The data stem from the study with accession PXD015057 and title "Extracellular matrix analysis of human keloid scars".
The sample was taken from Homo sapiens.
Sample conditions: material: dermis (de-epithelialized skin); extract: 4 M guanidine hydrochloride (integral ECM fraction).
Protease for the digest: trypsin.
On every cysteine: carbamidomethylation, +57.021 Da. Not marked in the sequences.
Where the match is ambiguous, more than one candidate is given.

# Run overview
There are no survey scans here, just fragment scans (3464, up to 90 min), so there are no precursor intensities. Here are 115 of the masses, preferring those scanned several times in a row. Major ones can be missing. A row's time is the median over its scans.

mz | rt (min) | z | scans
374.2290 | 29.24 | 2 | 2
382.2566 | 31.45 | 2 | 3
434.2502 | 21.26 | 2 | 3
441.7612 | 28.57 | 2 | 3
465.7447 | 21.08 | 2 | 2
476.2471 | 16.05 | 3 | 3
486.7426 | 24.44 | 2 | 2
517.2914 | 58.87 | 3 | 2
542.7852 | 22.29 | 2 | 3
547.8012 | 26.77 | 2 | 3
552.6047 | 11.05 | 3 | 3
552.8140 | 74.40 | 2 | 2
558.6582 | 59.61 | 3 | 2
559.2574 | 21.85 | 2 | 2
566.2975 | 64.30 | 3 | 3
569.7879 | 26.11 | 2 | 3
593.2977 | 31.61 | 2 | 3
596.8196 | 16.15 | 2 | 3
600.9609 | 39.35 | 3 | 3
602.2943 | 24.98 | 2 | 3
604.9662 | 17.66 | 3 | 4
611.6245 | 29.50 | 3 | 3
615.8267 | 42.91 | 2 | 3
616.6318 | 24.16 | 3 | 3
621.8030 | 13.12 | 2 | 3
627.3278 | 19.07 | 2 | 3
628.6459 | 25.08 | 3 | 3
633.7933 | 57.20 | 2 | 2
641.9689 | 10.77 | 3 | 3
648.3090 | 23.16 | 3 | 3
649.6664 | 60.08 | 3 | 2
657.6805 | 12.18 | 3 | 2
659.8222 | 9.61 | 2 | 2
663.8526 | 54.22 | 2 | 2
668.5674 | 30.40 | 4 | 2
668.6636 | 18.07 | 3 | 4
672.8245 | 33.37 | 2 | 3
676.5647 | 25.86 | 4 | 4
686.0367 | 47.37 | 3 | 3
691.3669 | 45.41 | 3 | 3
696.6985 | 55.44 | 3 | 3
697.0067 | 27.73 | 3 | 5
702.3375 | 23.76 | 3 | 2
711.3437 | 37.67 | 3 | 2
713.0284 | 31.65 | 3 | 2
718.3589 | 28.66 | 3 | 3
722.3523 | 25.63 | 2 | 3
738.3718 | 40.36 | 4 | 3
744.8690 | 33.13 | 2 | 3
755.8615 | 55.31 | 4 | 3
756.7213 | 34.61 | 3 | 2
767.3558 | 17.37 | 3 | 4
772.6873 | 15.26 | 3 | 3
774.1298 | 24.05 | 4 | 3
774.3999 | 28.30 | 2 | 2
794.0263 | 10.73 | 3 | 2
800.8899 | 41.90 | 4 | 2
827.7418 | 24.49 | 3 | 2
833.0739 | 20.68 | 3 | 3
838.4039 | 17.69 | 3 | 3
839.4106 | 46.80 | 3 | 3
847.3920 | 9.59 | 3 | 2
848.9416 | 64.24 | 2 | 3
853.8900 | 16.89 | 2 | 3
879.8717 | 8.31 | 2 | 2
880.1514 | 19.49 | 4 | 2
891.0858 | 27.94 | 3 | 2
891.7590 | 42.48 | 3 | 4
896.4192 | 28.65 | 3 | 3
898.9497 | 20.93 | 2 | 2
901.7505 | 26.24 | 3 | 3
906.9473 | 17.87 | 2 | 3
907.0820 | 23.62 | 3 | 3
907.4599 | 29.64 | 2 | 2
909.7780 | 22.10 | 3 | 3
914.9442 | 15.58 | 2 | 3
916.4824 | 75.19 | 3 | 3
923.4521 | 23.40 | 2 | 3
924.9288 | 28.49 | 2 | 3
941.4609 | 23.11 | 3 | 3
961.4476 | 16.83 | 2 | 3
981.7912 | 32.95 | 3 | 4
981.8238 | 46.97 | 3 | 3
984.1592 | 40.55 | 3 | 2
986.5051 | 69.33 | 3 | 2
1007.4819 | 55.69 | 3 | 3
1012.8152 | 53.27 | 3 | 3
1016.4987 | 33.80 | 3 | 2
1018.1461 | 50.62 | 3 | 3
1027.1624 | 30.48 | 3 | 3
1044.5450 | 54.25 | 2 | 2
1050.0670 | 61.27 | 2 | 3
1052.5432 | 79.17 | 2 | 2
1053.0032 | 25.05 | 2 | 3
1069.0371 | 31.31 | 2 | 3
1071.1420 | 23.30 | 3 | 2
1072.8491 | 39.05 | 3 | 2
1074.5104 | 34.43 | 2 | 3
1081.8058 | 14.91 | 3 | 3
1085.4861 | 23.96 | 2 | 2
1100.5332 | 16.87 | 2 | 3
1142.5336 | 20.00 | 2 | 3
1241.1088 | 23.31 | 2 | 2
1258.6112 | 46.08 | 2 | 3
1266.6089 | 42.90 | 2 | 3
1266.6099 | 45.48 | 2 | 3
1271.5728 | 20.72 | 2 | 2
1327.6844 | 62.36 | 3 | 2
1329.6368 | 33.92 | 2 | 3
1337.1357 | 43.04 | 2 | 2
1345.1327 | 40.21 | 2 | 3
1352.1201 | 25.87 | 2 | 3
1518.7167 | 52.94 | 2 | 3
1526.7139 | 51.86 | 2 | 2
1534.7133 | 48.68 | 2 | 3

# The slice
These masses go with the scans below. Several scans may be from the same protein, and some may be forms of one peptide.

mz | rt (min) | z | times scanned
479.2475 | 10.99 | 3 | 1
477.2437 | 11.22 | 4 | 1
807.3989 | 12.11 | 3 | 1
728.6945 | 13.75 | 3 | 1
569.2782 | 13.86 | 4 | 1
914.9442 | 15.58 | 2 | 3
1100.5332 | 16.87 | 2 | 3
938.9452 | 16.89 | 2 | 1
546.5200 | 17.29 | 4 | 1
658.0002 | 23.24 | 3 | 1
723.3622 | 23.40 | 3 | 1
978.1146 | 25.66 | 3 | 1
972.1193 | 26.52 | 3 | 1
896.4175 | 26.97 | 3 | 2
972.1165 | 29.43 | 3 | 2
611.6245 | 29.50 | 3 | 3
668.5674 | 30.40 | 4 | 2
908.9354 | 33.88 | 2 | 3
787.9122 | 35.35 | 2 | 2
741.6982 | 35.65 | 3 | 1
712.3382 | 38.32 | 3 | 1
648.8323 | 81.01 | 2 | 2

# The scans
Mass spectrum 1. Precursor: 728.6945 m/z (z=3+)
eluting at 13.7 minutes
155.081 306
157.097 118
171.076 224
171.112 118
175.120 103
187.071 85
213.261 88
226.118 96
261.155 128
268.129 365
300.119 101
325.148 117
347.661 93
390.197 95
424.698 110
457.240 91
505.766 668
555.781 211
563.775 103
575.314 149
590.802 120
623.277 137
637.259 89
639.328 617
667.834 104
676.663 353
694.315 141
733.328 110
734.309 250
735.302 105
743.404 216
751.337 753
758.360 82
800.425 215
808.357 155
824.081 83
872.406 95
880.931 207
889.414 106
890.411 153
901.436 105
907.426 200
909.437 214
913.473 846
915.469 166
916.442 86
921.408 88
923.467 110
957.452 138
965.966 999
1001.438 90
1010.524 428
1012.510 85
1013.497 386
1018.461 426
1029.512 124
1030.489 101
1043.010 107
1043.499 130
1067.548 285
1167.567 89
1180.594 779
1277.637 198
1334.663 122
Matched peaks: 155.081 int. GP, 157.097 b2, 171.076 int. P[+15.9949]G, 187.071 int. EG, 226.118 int. AGP, 261.155 y3, 268.129 int. GPP[+15.9949], 325.148 int. GPP[+15.9949]G, 390.197 y4, 457.240 y10²⁺, 505.766 y11²⁺, 575.314 y6, 590.802 y13²⁺, 639.328 y14²⁺, 667.834 y15²⁺, 676.663 y23³⁺, 743.404 y8, 800.425 y9, 880.931 y20²⁺, 889.414 b11-H2O, 907.426 b11, 909.437 y21²⁺, 913.473 y10, 957.452 y22-NH3²⁺, 965.966 y22²⁺, 1010.524 y11, 1043.010 y24²⁺, 1067.548 y12, 1180.594 y13, 1277.637 y14, 1334.663 y15
Call: VGPP[+15.9949]GPSGNAGPP[+15.9949]GPP[+15.9949]GPAGKEGGK (strong)

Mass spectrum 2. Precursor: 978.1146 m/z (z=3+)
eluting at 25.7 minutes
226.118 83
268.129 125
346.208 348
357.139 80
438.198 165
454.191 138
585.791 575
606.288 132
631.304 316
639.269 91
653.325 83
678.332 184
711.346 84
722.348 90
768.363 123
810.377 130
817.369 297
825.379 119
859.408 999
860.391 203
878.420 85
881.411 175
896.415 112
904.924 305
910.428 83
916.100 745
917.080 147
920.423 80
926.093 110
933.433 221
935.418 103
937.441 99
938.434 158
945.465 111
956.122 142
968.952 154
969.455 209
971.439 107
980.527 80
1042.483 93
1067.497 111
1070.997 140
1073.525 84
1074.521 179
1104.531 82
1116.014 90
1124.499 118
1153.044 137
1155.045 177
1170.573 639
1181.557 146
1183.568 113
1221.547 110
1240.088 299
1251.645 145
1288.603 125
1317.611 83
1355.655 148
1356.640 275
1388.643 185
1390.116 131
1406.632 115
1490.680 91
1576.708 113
Matched peaks: 226.118 int. QP, 268.129 int. P[+15.9949]GP, 346.208 y4, 357.139 b4, 438.198 int. P[+15.9949]GPP[+15.9949]G, 454.191 b5, 585.791 y13²⁺, 631.304 y7, 678.332 y15²⁺, 817.369 y9, 896.415 y20-NH3²⁺, 904.924 y20²⁺, 916.100 y31³⁺, 933.433 y21²⁺, 945.465 y10, 968.952 y22²⁺, 969.455 y22²⁺ isotope, 1042.483 y23²⁺, 1070.997 y24²⁺, 1073.525 y12, 1124.499 b13, 1155.045 y26²⁺, 1170.573 y13, 1221.547 b14, 1240.088 y28²⁺, 1288.603 y29²⁺, 1355.655 y15
Call: GEP[+15.9949]GPP[+15.9949]GPAGFAGPP[+15.9949]GADGQPGAKGEP[+15.9949]GDAGAK (moderate)

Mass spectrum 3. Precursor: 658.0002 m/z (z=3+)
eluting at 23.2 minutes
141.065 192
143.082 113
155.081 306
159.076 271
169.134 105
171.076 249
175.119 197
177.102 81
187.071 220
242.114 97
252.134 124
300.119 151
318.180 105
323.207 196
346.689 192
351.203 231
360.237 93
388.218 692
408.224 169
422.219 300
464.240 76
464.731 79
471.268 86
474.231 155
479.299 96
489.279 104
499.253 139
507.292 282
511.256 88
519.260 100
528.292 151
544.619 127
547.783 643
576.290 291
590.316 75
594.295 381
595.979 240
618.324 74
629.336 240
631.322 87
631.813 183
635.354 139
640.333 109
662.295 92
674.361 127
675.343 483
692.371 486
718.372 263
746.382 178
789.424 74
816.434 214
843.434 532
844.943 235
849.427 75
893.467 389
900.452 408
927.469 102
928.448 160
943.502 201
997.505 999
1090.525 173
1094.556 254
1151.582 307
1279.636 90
Matched peaks: 155.081 int. PG, 159.076 a2, 175.119 y1, 187.071 b2, 252.134 int. PGP, 351.203 int. PGPV, 360.237 y3, 408.224 int. PGPVG, 422.219 y8²⁺, 471.268 y4-H2O, 489.279 y4, 499.253 y10²⁺, 507.292 int. PGPVGV, 519.260 b6-H2O, 547.783 y11²⁺, 576.290 y12²⁺, 594.295 b7, 595.979 y19³⁺, 618.324 y5, 631.322 y13-H2O²⁺, 631.813 y13-NH3²⁺, 640.333 y13²⁺, 675.343 y6, 718.372 y15²⁺, 746.382 y7, 816.434 y17²⁺, 843.434 y8, 844.943 y18²⁺, 893.467 y19²⁺, 900.452 y9, 997.505 y10, 1094.556 y11, 1151.582 y12, 1279.636 y13
Call: GEPGPVGVQGPPGPAGEEGKR (very strong)

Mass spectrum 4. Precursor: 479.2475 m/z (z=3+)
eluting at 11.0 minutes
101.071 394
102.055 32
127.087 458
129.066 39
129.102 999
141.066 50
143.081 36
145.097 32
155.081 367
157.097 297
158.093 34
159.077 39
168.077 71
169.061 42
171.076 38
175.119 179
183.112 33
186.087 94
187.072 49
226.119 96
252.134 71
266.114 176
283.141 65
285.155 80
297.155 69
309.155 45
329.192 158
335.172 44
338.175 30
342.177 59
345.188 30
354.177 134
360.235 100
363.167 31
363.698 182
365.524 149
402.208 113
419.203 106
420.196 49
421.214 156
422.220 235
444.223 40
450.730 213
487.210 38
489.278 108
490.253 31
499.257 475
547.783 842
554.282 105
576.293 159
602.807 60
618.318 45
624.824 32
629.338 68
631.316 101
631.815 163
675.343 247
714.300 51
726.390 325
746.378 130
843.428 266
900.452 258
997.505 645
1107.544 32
Compared with scan 3, this peptide measures about 536.26 Da lighter. The peaks in common include that scan's y7, y8, y8²⁺, y9, y10, y10²⁺, y11²⁺ and y12²⁺.
Matched peaks: 101.071 Imm-Q, 102.055 Imm-E, 127.087 int. GP-CO, 129.066 int. AG, 129.102 a2, 155.081 int. GP, 157.097 b2, 158.093 y1-NH3, 159.077 int. GE-CO, 169.061 int. GE-H2O, 175.119 y1, 186.087 int. QG, 187.072 int. GE, 226.119 int. GPA, 252.134 int. GPP, 283.141 int. QGP, 285.155 b3, 309.155 int. GPPG, 338.175 y6²⁺, 342.177 b4, 360.235 y3, 422.220 y8²⁺, 450.730 y9²⁺, 489.278 y4, 490.253 y10-H2O²⁺, 499.257 y10²⁺, 547.783 y11²⁺, 576.293 y12²⁺, 618.318 y5, 631.316 b14²⁺, 631.815 y13-NH3²⁺, 675.343 y6, 746.378 y7, 843.428 y8, 900.452 y9, 997.505 y10
Call: GVQGPPGPAGEEGKR (very strong)

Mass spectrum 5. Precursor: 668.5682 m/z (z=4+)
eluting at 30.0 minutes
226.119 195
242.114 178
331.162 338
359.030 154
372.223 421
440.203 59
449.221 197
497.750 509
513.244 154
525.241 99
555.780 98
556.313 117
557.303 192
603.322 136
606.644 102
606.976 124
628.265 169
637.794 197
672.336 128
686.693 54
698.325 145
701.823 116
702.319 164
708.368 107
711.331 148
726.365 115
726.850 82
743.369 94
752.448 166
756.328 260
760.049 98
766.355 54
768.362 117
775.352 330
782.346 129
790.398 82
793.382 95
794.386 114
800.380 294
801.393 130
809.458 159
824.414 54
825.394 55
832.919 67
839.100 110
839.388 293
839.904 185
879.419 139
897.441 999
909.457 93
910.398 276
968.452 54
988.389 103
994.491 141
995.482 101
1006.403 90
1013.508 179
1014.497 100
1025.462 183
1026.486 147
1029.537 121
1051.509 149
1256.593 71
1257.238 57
Matched peaks: 226.119 int. QP, 242.114 b3, 372.223 y4, 449.221 y10²⁺, 497.750 y11²⁺, 557.303 y6, 628.265 int. P[+15.9949]GDRGE, 637.794 b14²⁺, 672.336 y7, 701.823 b16²⁺, 702.319 b16²⁺ isotope, 743.369 y8, 756.328 b8, 766.355 b17-H2O²⁺, 775.352 b17²⁺, 800.380 y9, 832.919 y19²⁺, 839.388 b19²⁺, 879.419 y10-H2O, 897.441 y10, 910.398 b10, 994.491 y11, 1014.497 y23-NH3²⁺, 1051.509 y12
Call: GAP[+15.9949]GDRGEPGPP[+15.9949]GPAGFAGPPGADGQPGAK (weak)

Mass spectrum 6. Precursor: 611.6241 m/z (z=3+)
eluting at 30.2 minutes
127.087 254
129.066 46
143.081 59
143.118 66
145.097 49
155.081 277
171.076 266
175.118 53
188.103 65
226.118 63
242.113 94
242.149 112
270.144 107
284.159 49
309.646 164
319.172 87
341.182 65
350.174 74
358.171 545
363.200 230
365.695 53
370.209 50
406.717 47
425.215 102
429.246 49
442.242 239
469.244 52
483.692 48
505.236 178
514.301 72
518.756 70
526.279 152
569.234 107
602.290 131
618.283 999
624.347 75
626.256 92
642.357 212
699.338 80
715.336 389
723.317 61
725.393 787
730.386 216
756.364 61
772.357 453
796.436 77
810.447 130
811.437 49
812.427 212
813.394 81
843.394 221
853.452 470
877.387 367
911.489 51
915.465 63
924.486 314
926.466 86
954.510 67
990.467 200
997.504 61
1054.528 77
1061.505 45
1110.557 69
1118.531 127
Matched peaks: 127.087 int. GP-CO, 129.066 int. AG, 143.081 a2, 155.081 int. GP, 171.076 b2, 175.118 y1, 226.118 int. AGP, 242.149 int. GLA, 309.646 y6²⁺, 319.172 y3, 358.171 y7²⁺, 505.236 y5, 569.234 b6, 618.283 y6, 626.256 b7, 715.336 y7, 723.317 b8, 772.357 y8, 843.394 y9, 877.387 b10, 990.467 b11, 1061.505 b12, 1110.557 y12, 1118.531 b13
Call: GP[+15.9949]P[+15.9949]GPMGPPGLAGPP[+15.9949]GESGR (very weak); alternatively GPP[+15.9949]GP[+15.9949]MGPPGLAGPP[+15.9949]GESGR (very weak); alternatively GPP[+15.9949]GPM[+15.9949]GPPGLAGPP[+15.9949]GESGR (very weak)
Localization is not certain.

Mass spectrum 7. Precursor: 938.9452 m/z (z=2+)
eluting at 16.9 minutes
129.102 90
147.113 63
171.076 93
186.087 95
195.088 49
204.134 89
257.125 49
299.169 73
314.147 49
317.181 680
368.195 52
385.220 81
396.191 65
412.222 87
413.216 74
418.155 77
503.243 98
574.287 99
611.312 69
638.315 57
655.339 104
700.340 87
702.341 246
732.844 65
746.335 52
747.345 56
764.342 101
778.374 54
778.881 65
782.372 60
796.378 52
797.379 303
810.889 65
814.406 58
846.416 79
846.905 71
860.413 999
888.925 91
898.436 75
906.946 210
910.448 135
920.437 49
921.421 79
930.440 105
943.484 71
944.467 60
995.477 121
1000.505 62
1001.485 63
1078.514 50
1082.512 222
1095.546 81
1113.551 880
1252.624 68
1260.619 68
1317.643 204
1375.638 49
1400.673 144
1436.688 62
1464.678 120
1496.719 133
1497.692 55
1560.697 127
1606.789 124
Matched peaks: 129.102 y1-H2O, 147.113 y1, 171.076 int. P[+15.9949]G, 186.087 b2, 204.134 y2, 257.125 b3, 299.169 y3-H2O, 314.147 b4, 317.181 y3, 385.220 a5, 396.191 b5-NH3, 412.222 int. P[+15.9949]GP[+15.9949]K, 413.216 b5, 503.243 y5, 574.287 y6, 700.340 b8-CH4SO, 702.341 y8, 732.844 y15²⁺, 746.335 b8-H2O, 764.342 b8, 782.372 y16²⁺, 810.889 y17²⁺, 814.406 y18-CH4SO²⁺, 846.416 y18²⁺, 906.946 precursor-CH4SO²⁺, 910.448 y19²⁺, 930.440 precursor-NH3²⁺, 943.484 y10, 1000.505 y11, 1095.546 y12-H2O, 1113.551 y12, 1260.619 y13, 1317.643 y14, 1400.673 y15-CH4SO, 1464.678 y15, 1496.719 b17-CH4SO, 1560.697 b17
Call: GQAGVM[+15.9949]GFP[+15.9949]GP[+15.9949]KGAAGEP[+15.9949]GK (moderate)

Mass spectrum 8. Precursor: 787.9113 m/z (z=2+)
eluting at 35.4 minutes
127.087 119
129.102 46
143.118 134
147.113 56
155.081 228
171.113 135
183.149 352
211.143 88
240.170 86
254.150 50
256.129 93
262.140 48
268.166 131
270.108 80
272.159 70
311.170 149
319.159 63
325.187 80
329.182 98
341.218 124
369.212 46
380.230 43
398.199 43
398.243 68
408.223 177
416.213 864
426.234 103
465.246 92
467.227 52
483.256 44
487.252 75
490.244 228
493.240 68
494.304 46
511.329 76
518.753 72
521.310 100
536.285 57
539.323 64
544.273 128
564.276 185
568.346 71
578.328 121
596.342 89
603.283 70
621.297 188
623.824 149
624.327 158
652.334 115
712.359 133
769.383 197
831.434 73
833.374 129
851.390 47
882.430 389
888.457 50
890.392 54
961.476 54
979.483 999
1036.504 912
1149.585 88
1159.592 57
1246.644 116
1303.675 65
Matched peaks: 127.087 int. GP-CO, 129.102 y1-H2O, 143.118 a2, 147.113 y1, 155.081 int. GP, 171.113 b2, 183.149 int. PI-CO, 211.143 int. PI, 254.150 b3-H2O, 256.129 int. TGP, 262.140 y2, 268.166 int. GPI, 270.108 int. PGD, 272.159 b3, 311.170 b4-H2O, 319.159 y3, 325.187 int. GPIG, 329.182 b4, 369.212 int. LTGP, 398.199 y4-H2O, 408.223 b5-H2O, 416.213 y4, 426.234 b5, 467.227 int. P[+15.9949]GPAGA, 487.252 y5, 490.244 y11²⁺, 493.240 int. PP[+15.9949]GPAG, 518.753 y12²⁺, 521.310 b6-H2O, 539.323 b6, 544.273 y6, 568.346 a7, 578.328 b7-H2O, 596.342 b7, 623.824 y14²⁺, 624.327 y14²⁺ isotope, 652.334 y15²⁺, 712.359 y8, 769.383 y9, 882.430 y10, 961.476 y11-H2O, 979.483 y11, 1036.504 y12, 1149.585 y13, 1159.592 b14, 1246.644 y14, 1303.675 y15
Call: GLTGPIGPP[+15.9949]GPAGAPGDK (strong)

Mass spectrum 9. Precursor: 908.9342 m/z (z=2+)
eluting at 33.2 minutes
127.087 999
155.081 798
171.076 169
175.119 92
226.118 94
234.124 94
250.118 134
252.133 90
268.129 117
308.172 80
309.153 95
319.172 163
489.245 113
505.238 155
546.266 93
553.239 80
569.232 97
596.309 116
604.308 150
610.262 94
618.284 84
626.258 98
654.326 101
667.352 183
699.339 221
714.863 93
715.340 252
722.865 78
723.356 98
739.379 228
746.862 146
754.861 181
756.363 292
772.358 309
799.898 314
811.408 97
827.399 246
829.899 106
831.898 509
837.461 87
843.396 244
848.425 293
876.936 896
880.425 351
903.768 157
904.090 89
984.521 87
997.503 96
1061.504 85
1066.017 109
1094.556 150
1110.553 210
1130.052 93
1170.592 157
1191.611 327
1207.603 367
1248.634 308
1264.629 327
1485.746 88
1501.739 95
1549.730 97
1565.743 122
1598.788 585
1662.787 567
Matched peaks: 127.087 a2, 155.081 b2, 171.076 int. P[+15.9949]G, 175.119 y1, 226.118 int. AGP, 250.118 b3-H2O, 252.133 int. GPP, 268.129 b3, 309.153 int. GPPG, 319.172 y3, 505.238 y5, 553.239 b6, 604.308 y13²⁺, 610.262 b7, 699.339 y7, 746.862 y16²⁺, 756.363 y8, 827.399 y9, 831.898 y18²⁺, 880.425 y19²⁺, 997.503 y11, 1061.504 b12, 1110.553 y12, 1207.603 y13, 1264.629 y14, 1549.730 y17, 1662.787 y18
Call: GPP[+15.9949]GPMGPP[+15.9949]GLAGPPGESGR (very weak); alternatively GPPGPM[+15.9949]GPP[+15.9949]GLAGPPGESGR (very weak); alternatively GPPGP[+15.9949]MGPP[+15.9949]GLAGPPGESGR (very weak)
Localization is not certain.

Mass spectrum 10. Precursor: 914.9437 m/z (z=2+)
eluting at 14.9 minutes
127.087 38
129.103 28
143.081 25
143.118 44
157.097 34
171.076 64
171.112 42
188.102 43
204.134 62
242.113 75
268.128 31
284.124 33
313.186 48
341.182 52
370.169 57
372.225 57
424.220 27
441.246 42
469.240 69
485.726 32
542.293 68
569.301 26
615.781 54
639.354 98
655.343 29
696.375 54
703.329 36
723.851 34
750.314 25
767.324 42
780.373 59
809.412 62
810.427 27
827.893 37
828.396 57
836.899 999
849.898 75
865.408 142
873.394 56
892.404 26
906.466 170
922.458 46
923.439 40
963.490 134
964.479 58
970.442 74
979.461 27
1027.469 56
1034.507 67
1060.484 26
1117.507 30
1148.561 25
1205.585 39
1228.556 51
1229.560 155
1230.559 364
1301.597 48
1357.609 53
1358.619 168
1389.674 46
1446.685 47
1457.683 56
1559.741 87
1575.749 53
Matched peaks: 129.103 a2, 143.081 int. GP[+15.9949]-CO, 157.097 b2, 171.076 int. GP[+15.9949], 204.134 y2, 242.113 int. GPS, 268.128 int. P[+15.9949]GP, 284.124 int. GP[+15.9949]P[+15.9949], 372.225 y4, 542.293 y6, 696.375 y8, 723.851 y17²⁺, 780.373 y18²⁺, 809.412 y9, 827.893 y19-H2O²⁺, 828.396 y19-NH3²⁺, 836.899 y19²⁺, 865.408 y20²⁺, 906.466 y10, 963.490 y11, 1148.561 y13, 1205.585 y14, 1389.674 y16, 1446.685 y17, 1559.741 y18
Call: VGP[+15.9949]P[+15.9949]GPSGNAGPP[+15.9949]GPP[+15.9949]GPAGK (moderate)

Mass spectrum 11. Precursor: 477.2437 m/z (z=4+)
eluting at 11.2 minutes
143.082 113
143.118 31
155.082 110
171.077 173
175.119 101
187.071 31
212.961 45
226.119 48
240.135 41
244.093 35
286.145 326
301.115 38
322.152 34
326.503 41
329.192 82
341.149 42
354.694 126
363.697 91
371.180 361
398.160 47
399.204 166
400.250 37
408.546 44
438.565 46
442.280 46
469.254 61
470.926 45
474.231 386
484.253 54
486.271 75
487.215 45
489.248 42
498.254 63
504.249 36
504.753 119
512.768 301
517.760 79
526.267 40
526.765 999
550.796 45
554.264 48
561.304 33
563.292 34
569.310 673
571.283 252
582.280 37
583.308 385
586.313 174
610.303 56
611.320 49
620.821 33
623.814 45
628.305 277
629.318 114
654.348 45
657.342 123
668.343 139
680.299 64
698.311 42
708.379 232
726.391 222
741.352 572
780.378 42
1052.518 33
Matched peaks: 143.082 int. P[+15.9949]G-CO, 155.082 int. GP, 171.077 int. P[+15.9949]G, 175.119 y1, 187.071 int. GE, 286.145 y5²⁺, 371.180 y7²⁺, 399.204 b8²⁺, 474.231 y4, 489.248 b10-H2O²⁺, 498.254 b10²⁺, 517.760 b11-H2O²⁺, 526.765 b11²⁺, 571.283 y5, 583.308 b12²⁺, 610.303 b6-NH3, 628.305 y6, 668.343 b14²⁺, 741.352 y7, 780.378 b8-NH3, 1052.518 b11
Call: RGARGEP[+15.9949]GPTGLP[+15.9949]GPP[+15.9949]GER (very weak)

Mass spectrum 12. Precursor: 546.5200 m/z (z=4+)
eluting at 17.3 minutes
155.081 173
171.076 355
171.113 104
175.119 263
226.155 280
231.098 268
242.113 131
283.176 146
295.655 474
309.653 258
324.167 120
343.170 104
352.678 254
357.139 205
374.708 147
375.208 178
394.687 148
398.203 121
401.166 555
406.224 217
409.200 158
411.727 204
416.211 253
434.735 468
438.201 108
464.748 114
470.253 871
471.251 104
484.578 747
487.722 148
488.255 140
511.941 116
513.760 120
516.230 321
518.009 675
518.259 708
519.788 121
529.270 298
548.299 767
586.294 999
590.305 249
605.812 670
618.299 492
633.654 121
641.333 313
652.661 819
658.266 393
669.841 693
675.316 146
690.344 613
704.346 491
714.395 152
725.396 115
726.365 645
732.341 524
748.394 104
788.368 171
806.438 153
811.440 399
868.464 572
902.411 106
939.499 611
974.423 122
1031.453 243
Matched peaks: 155.081 int. GP, 171.076 int. GP[+15.9949], 171.113 int. VA, 175.119 y1, 226.155 int. PK, 242.113 int. P[+15.9949]GA, 283.176 int. GPK, 343.170 y3-H2O, 357.139 int. P[+15.9949]GAD, 406.224 y8²⁺, 434.735 y9²⁺, 470.253 y10²⁺, 484.578 y16³⁺, 518.009 y22⁴⁺, 518.259 y22⁴⁺ isotope, 519.788 y11²⁺, 529.270 y5, 548.299 y12²⁺, 586.294 y6, 605.812 y13²⁺, 618.299 int. P[+15.9949]GSRGF, 633.654 y20³⁺, 641.333 y14²⁺, 652.661 y21³⁺, 669.841 y15²⁺, 690.344 y22³⁺, 704.346 a8, 714.395 y7, 726.365 y16²⁺, 732.341 b8, 811.440 y8, 868.464 y9, 902.411 b10, 939.499 y10
Call: GGP[+15.9949]GSRGFP[+15.9949]GADGVAGPKGPAGER (moderate)

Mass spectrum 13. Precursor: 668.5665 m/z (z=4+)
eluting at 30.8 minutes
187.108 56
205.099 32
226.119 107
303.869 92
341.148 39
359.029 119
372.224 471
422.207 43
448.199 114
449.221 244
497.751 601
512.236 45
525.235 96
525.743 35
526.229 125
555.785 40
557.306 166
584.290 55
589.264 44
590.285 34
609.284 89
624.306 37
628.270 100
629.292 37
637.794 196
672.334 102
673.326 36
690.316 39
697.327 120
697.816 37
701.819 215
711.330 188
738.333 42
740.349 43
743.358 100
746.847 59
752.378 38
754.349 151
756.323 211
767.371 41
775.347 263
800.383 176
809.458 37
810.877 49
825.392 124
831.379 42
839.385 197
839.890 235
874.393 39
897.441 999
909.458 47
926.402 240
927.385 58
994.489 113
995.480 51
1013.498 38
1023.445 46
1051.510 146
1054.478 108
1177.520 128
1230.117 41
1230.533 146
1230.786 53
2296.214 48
Matched peaks: 205.099 int. GF, 226.119 int. QP, 372.224 y4, 449.221 y10²⁺, 497.751 y11²⁺, 512.236 b11²⁺, 557.306 y6, 589.264 b13²⁺, 609.284 b7-H2O, 628.270 int. P[+15.9949]GDRGE, 637.794 b14²⁺, 672.334 y7, 701.819 b16²⁺, 743.358 y8, 756.323 b8, 767.371 y18-H2O²⁺, 775.347 b17²⁺, 800.383 y9, 810.877 b18²⁺, 839.385 b19²⁺, 839.890 b19²⁺ isotope, 897.441 y10, 926.402 b10, 994.489 y11, 1023.445 b11, 1051.510 y12, 1177.520 b13
Call: GAP[+15.9949]GDRGEP[+15.9949]GPPGPAGFAGPPGADGQPGAK (weak)

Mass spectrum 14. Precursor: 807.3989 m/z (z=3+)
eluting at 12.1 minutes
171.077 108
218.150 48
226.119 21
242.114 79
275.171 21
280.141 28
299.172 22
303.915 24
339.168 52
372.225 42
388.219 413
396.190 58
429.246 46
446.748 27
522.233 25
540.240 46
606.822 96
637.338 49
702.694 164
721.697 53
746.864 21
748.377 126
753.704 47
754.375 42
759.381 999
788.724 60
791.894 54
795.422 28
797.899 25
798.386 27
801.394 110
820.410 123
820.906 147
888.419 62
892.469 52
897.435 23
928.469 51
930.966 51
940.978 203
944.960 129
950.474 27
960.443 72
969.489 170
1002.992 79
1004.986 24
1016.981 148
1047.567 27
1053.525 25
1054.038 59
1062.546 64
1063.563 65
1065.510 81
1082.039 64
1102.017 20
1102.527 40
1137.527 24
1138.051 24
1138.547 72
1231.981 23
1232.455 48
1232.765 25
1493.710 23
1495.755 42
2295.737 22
Matched peaks: 218.150 y2, 226.119 int. GPA, 242.114 int. AGP[+15.9949], 275.171 y3, 299.172 int. GP[+15.9949]K, 339.168 int. P[+15.9949]GPA, 388.219 y4, 396.190 int. P[+15.9949]GPAG, 522.233 b7-H2O, 540.240 b7, 606.822 y13²⁺, 721.697 y24³⁺, 746.864 b17²⁺, 748.377 y16²⁺, 759.381 y25³⁺, 791.894 y17²⁺, 798.386 y9-NH3, 801.394 precursor-H2O³⁺, 820.410 y18²⁺, 820.906 y18²⁺ isotope, 928.469 y10, 940.978 y20²⁺, 960.443 b22²⁺, 969.489 y21²⁺, 1004.986 y22²⁺, 1016.981 b23²⁺, 1053.525 y23²⁺, 1082.039 y24²⁺, 1102.017 b25²⁺, 1102.527 b25²⁺ isotope, 1137.527 b26²⁺, 1138.547 y25²⁺, 1495.755 y16
Call: GSP[+15.9949]GPAGP[+15.9949]KGSPGEAGRP[+15.9949]GEAGLP[+15.9949]GAK (moderate)

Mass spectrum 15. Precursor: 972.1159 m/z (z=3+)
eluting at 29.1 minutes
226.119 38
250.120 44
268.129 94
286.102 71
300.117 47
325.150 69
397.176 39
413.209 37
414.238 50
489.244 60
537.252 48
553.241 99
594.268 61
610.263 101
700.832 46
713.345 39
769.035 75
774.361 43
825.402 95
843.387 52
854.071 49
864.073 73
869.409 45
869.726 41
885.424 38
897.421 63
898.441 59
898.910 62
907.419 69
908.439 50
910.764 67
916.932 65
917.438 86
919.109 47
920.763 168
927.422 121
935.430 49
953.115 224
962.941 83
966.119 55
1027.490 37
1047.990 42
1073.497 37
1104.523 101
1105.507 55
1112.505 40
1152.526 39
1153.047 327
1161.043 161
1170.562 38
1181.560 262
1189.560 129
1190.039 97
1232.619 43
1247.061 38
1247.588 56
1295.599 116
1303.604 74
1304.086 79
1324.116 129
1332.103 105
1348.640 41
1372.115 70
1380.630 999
Matched peaks: 226.119 int. AGP, 250.120 b3-H2O, 268.129 b3, 300.117 int. P[+15.9949]GE, 325.150 b4, 489.244 y5, 553.241 b6, 610.263 b7, 700.832 y15²⁺, 843.387 y9, 897.421 y10-NH3, 898.910 y19²⁺, 920.763 y30³⁺, 927.422 y20²⁺, 953.115 y31³⁺, 962.941 y21²⁺, 966.119 precursor-H2O³⁺, 1027.490 b23-H2O²⁺, 1047.990 y23²⁺, 1104.523 y24²⁺, 1153.047 y25²⁺, 1181.560 y26²⁺, 1247.061 y27²⁺, 1295.599 y28²⁺, 1324.116 y29²⁺, 1372.115 y30-NH3²⁺, 1380.630 y30²⁺
Call: GPP[+15.9949]GPMGPP[+15.9949]GLAGPP[+15.9949]GESGREGAPGAEGSP[+15.9949]GR (very weak)

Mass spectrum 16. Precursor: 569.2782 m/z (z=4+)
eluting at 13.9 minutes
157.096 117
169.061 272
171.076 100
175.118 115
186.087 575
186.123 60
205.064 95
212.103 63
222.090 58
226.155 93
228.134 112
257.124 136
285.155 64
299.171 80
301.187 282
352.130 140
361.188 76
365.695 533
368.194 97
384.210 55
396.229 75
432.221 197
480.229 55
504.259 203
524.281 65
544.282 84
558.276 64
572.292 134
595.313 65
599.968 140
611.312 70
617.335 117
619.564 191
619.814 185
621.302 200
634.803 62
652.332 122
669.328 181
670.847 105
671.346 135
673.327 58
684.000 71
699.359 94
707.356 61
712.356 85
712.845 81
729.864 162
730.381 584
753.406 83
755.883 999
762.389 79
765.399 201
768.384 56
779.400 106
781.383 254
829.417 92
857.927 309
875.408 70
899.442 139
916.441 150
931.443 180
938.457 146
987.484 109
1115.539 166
Matched peaks: 157.096 int. GV, 169.061 b2-NH3, 171.076 int. P[+15.9949]G, 175.118 y1, 186.087 b2, 186.123 int. KG, 205.064 int. M[+15.9949]G, 226.155 int. PK, 228.134 int. AGV, 257.124 b3, 299.171 int. P[+15.9949]GK, 352.130 int. M[+15.9949]GF, 361.188 y3, 365.695 y7²⁺, 432.221 y4, 504.259 y16³⁺, 524.281 int. P[+15.9949]GPKGA, 558.276 y12²⁺, 572.292 y18³⁺, 617.335 y6, 621.302 y19³⁺, 670.847 y14²⁺, 671.346 y14²⁺ isotope, 673.327 y21³⁺, 699.359 y15²⁺, 730.381 y7, 755.883 y16²⁺, 829.417 y17²⁺, 857.927 y18²⁺, 899.442 y19-CH4SO²⁺, 916.441 y9, 931.443 y19²⁺, 987.484 y10, 1115.539 y12
Call: GQAGVM[+15.9949]GFP[+15.9949]GPKGAAGEP[+15.9949]GKAGER (moderate)

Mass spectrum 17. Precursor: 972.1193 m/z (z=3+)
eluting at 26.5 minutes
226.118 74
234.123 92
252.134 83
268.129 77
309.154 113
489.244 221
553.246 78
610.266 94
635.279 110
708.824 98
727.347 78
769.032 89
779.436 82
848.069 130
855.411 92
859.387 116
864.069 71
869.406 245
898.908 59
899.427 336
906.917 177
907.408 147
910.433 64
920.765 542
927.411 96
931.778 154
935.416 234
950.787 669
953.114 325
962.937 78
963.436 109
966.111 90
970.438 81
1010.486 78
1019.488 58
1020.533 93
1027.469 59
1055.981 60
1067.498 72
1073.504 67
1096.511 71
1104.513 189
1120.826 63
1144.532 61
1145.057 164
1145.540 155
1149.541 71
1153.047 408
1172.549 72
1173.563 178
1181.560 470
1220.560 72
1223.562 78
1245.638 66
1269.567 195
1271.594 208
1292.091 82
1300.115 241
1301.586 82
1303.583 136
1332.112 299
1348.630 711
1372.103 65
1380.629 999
Matched peaks: 226.118 int. AGP, 234.123 b3-H2O, 252.134 b3, 268.129 int. PGP[+15.9949], 309.154 b4, 489.244 y5, 553.246 b6, 610.266 b7, 708.824 y15²⁺, 859.387 y9, 906.917 y19²⁺, 935.416 y20²⁺, 966.111 precursor-H2O³⁺, 970.438 y11-NH3, 1019.488 b23-H2O²⁺, 1027.469 y22²⁺, 1055.981 y23²⁺, 1104.513 y24²⁺, 1144.532 y25-NH3²⁺, 1153.047 y25²⁺, 1172.549 y26-H2O²⁺, 1181.560 y26²⁺, 1303.583 y28²⁺, 1332.112 y29²⁺, 1372.103 y30-NH3²⁺, 1380.629 y30²⁺
Call: GPPGP[+15.9949]MGPPGLAGPP[+15.9949]GESGREGAP[+15.9949]GAEGSP[+15.9949]GR (very weak); alternatively GPPGPM[+15.9949]GPPGLAGPP[+15.9949]GESGREGAP[+15.9949]GAEGSP[+15.9949]GR (very weak); alternatively GPPGPM[+15.9949]GPP[+15.9949]GLAGPPGESGREGAP[+15.9949]GAEGSP[+15.9949]GR (very weak)
Localization is not certain.

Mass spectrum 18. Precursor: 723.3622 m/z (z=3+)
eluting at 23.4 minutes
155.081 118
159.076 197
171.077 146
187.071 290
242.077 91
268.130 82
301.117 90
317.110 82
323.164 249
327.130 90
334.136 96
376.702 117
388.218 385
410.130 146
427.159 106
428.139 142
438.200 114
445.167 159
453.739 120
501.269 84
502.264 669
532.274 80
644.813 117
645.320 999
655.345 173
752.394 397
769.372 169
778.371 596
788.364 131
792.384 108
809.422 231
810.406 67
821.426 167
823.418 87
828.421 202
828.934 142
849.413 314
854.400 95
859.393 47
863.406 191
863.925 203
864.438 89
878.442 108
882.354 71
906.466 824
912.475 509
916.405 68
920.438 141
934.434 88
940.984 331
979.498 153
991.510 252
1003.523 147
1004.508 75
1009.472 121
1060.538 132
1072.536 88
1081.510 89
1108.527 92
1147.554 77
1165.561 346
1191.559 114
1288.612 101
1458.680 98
Matched peaks: 155.081 int. GP, 159.076 a2, 187.071 b2, 327.130 b4-H2O, 376.702 y8²⁺, 453.739 y10²⁺, 501.269 y5, 502.264 y11²⁺, 655.345 y7, 752.394 y8, 792.384 y9-NH3, 809.422 y9, 828.421 y18²⁺, 863.406 b10-NH3, 906.466 y10, 912.475 y20²⁺, 940.984 y21²⁺, 991.510 y22²⁺, 1003.523 y11, 1009.472 b11, 1060.538 y12, 1108.527 b12, 1147.554 b13-H2O, 1165.561 b13
Call: GETGPAGRPGEVGPPGPPGPAGEK (very strong)

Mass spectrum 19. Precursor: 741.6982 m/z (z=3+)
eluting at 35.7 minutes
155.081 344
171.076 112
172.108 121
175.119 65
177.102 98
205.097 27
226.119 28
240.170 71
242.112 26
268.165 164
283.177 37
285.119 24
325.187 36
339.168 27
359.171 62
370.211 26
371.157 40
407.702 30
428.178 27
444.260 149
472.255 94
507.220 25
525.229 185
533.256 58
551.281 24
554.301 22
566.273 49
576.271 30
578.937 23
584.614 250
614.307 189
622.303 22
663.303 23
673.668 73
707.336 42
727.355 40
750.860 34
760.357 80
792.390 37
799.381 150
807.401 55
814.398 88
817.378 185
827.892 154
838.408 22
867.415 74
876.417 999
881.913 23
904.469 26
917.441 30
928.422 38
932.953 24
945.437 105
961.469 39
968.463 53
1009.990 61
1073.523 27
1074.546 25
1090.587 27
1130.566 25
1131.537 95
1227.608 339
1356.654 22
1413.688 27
Matched peaks: 155.081 int. PG, 175.119 y1, 177.102 a2, 205.097 b2, 242.112 int. GPS, 268.165 int. PGL, 283.177 int. PGK, 325.187 int. GLPG, 339.168 int. PGPS, 359.171 b4, 371.157 int. PSGE, 444.260 a5, 472.255 b5, 525.229 int. PGPSGE, 576.271 y6, 614.307 y13²⁺, 663.303 y7, 673.668 y22³⁺, 707.336 y15²⁺, 750.860 y16²⁺, 760.357 y8, 799.381 y17²⁺, 817.378 y9, 827.892 y18²⁺, 867.415 y19-H2O²⁺, 876.417 y19²⁺, 932.953 y20²⁺, 945.437 y10, 961.469 y21²⁺, 1009.990 y22²⁺, 1073.523 y11, 1227.608 y13, 1356.654 y14
Call: GFPGLPGPSGEPGKQGPSGASGER (very strong)

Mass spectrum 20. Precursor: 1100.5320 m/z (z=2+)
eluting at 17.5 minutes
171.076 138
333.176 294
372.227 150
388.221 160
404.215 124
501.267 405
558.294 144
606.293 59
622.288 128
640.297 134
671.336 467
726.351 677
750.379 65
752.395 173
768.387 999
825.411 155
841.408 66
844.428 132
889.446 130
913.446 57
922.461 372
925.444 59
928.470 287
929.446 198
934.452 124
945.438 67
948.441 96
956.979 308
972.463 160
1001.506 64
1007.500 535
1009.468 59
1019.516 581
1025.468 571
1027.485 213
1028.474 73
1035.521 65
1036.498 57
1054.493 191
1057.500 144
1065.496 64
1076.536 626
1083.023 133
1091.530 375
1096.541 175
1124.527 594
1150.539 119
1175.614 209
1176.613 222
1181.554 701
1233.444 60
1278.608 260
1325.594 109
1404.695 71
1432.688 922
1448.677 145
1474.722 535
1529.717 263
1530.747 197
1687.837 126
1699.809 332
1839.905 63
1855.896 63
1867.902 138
Compared with scan 18, the neutral mass is about 31.98 Da heavier. Shared peaks include that scan's y5. Shifted by that mass, divided by the ion's charge: that scan's y18²⁺ to 844.428, y20²⁺ to 928.470, y21²⁺ to 956.979, y22²⁺ to 1007.500.
Matched peaks: 171.076 int. P[+15.9949]G, 333.176 y3, 404.215 y4, 501.267 y5, 558.294 y6, 671.336 y7, 726.351 b8, 750.379 y8-H2O, 768.387 y8, 825.411 y9, 841.408 b19-H2O²⁺, 844.428 y18²⁺, 922.461 y10, 925.444 b21-H2O²⁺, 928.470 y20²⁺, 934.452 b21²⁺, 956.979 y21²⁺, 1001.506 y11-H2O, 1007.500 y22²⁺, 1019.516 y11, 1025.468 b11, 1027.485 b23²⁺, 1076.536 y12, 1091.530 precursor-H2O²⁺, 1096.541 a12, 1124.527 b12, 1175.614 y13, 1176.613 y13 isotope, 1181.554 b13, 1278.608 b14, 1404.695 a16, 1432.688 b16, 1474.722 y16, 1529.717 b17, 1687.837 y18, 1699.809 b19, 1839.905 a21, 1867.902 b21
Call: GETGPAGRP[+15.9949]GEVGPPGPP[+15.9949]GPAGEK (moderate)

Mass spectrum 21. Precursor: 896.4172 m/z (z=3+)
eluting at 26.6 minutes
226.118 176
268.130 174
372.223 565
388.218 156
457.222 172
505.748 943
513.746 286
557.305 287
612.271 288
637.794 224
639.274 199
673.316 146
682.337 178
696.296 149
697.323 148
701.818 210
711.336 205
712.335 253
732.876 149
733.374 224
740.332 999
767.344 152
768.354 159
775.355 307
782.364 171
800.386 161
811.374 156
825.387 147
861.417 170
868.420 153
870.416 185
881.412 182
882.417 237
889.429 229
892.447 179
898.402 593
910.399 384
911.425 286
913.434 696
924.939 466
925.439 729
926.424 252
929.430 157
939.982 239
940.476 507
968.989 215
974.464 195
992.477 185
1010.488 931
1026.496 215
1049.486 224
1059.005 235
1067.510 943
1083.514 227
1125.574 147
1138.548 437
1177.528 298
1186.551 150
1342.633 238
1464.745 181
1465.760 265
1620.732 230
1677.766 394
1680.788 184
Matched peaks: 226.118 b3, 268.130 int. P[+15.9949]GP, 372.223 y4, 457.222 y10²⁺, 505.748 y11²⁺, 557.305 y6, 612.271 int. PGDRGE, 637.794 b14²⁺, 673.316 b15²⁺, 701.818 b16²⁺, 712.335 a8, 740.332 b8, 775.355 b17²⁺, 800.386 y9, 889.429 y20²⁺, 910.399 b10, 913.434 y10, 974.464 y22²⁺, 992.477 y11-H2O, 1010.488 y11, 1067.510 y12, 1138.548 y13, 1177.528 b13, 1342.633 y15, 1620.732 b18, 1677.766 b19, 1680.788 y19
Call: GAPGDRGEP[+15.9949]GPP[+15.9949]GPAGFAGPP[+15.9949]GADGQPGAK (moderate)

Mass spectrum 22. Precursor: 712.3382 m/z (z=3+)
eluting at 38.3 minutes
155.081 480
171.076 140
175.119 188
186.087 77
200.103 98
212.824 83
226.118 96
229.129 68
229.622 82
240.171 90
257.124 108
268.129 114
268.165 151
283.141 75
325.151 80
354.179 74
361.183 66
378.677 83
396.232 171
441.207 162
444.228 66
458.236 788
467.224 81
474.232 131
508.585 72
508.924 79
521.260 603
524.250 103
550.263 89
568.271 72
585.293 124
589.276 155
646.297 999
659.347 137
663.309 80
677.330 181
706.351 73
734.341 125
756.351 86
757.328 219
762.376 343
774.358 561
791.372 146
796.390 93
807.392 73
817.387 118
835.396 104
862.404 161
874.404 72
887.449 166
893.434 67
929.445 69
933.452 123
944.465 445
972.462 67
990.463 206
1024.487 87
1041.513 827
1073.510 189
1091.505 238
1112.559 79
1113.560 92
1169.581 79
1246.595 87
Matched peaks: 155.081 int. PG, 175.119 y1, 186.087 int. QG, 200.103 int. AGA, 226.118 int. GAP, 229.622 y4²⁺, 257.124 int. QGA, 268.165 int. PGL, 283.141 int. GAPG, 354.179 int. QGAP, 361.183 y3, 378.677 y7-H2O²⁺, 441.207 y4-NH3, 444.228 y8²⁺, 458.236 y4, 467.224 int. PGAPGS, 521.260 y10²⁺, 585.293 y12²⁺, 589.276 y5, 646.297 y6, 756.351 y7-H2O, 757.328 y7-NH3, 774.358 y7, 796.390 y17-H2O²⁺, 887.449 y8, 944.465 y9, 1024.487 y10-NH3, 1041.513 y10, 1112.559 y11, 1113.560 y11 isotope, 1169.581 y12
Call: GDAGAPGAPGSQGAPGLQGMPGER (strong)

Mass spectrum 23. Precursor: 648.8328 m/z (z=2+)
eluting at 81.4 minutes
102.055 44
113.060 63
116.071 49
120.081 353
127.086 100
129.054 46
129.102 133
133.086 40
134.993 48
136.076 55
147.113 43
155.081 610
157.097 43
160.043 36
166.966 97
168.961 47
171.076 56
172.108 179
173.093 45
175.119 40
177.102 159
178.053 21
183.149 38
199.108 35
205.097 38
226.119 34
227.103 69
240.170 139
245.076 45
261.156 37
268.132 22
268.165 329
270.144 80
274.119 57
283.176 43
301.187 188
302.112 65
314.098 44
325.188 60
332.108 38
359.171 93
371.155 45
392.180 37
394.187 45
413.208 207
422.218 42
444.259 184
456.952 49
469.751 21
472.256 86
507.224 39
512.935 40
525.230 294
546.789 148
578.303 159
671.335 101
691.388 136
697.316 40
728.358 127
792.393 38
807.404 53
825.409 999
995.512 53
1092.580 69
Compared with scan 19, this peptide measures about 926.42 Da lighter. Shared peaks include scan 19's b2, b4 and b5. Moved by the same mass, divided by the ion's charge: scan 19's y13 to 301.187 (y3 here), y19²⁺ to 413.208 (y9²⁺ here), y20²⁺ to 469.751 (y10²⁺ here), y22²⁺ to 546.789 (y12²⁺ here).
Matched peaks: 102.055 Imm-E, 120.081 Imm-F, 127.086 int. PG-CO, 129.102 y1-H2O, 147.113 y1, 155.081 int. PG, 177.102 a2, 199.108 int. EP-CO, 205.097 b2, 227.103 int. EP, 268.165 int. PGL, 283.176 y3-H2O, 301.187 y3, 325.188 int. GLPG, 359.171 b4, 371.155 int. PSGE, 413.208 y9²⁺, 444.259 a5, 469.751 y10²⁺, 472.256 b5, 525.230 int. PGPSGE, 546.789 y12²⁺, 671.335 y7, 728.358 y8, 807.404 y9-H2O, 825.409 y9, 995.512 y11
Call: GFPGLPGPSGEPGK (very strong)

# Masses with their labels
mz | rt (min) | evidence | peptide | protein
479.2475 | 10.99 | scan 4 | GVQGPPGPAGEEGKR | COL1A1
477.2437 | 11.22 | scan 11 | RGARGEP[+15.9949]GPTGLP[+15.9949]GPP[+15.9949]GER (only a guess) | COL1A1, if the peptide is right
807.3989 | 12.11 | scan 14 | GSP[+15.9949]GPAGP[+15.9949]KGSPGEAGRP[+15.9949]GEAGLP[+15.9949]GAK (uncertain) | COL1A1, if the peptide is right
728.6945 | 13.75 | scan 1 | VGPP[+15.9949]GPSGNAGPP[+15.9949]GPP[+15.9949]GPAGKEGGK | COL1A1
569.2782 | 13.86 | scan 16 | GQAGVM[+15.9949]GFP[+15.9949]GPKGAAGEP[+15.9949]GKAGER (uncertain) | COL1A1, if the peptide is right
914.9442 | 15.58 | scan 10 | VGP[+15.9949]P[+15.9949]GPSGNAGPP[+15.9949]GPP[+15.9949]GPAGK (uncertain) | COL1A1, if the peptide is right
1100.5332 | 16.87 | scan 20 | GETGPAGRP[+15.9949]GEVGPPGPP[+15.9949]GPAGEK (uncertain) | COL1A1, if the peptide is right
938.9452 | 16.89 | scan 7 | GQAGVM[+15.9949]GFP[+15.9949]GP[+15.9949]KGAAGEP[+15.9949]GK (uncertain) | COL1A1, if the peptide is right
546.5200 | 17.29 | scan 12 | GGP[+15.9949]GSRGFP[+15.9949]GADGVAGPKGPAGER (uncertain) | COL1A1, if the peptide is right
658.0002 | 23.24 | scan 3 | GEPGPVGVQGPPGPAGEEGKR | COL1A1
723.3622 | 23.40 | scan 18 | GETGPAGRPGEVGPPGPPGPAGEK | COL1A1
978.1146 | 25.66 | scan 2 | GEP[+15.9949]GPP[+15.9949]GPAGFAGPP[+15.9949]GADGQPGAKGEP[+15.9949]GDAGAK (uncertain) | COL1A1, if the peptide is right
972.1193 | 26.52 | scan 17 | GPPGP[+15.9949]MGPPGLAGPP[+15.9949]GESGREGAP[+15.9949]GAEGSP[+15.9949]GR (only a guess) | COL1A1, if the peptide is right
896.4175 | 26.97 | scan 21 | GAPGDRGEP[+15.9949]GPP[+15.9949]GPAGFAGPP[+15.9949]GADGQPGAK (uncertain) | COL1A1, if the peptide is right
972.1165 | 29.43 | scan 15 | GPP[+15.9949]GPMGPP[+15.9949]GLAGPP[+15.9949]GESGREGAPGAEGSP[+15.9949]GR (only a guess) | COL1A1, if the peptide is right
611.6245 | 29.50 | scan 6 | GP[+15.9949]P[+15.9949]GPMGPPGLAGPP[+15.9949]GESGR (only a guess) | COL1A1, if the peptide is right
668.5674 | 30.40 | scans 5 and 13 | GAP[+15.9949]GDRGEPGPP[+15.9949]GPAGFAGPPGADGQPGAK (uncertain) | COL1A1, if the peptide is right
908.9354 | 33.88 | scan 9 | GPP[+15.9949]GPMGPP[+15.9949]GLAGPPGESGR (only a guess) | COL1A1, if the peptide is right
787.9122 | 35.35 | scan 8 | GLTGPIGPP[+15.9949]GPAGAPGDK | COL1A1
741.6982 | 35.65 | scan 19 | GFPGLPGPSGEPGKQGPSGASGER | COL1A1
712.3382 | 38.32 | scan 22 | GDAGAPGAPGSQGAPGLQGMPGER | COL1A1
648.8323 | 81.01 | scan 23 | GFPGLPGPSGEPGK | COL1A1 (or a close relative)

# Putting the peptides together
- Scans 1, 3, 4, 8, 18, 19, 22 and 23: 8 peptides of Collagen alpha-1(I) chain (COL1A1, P02452). These scans cover residues 449-469, 710-733, 764-781, 883-907, 911-934 and 971-994 of its 1464 residues. 1 of the peptides could also come from a close relative. Scans 2, 5, 6, 7, 9, 10, 11, 12, 13, 14, 15, 16, 17, 20 and 21 may belong here too.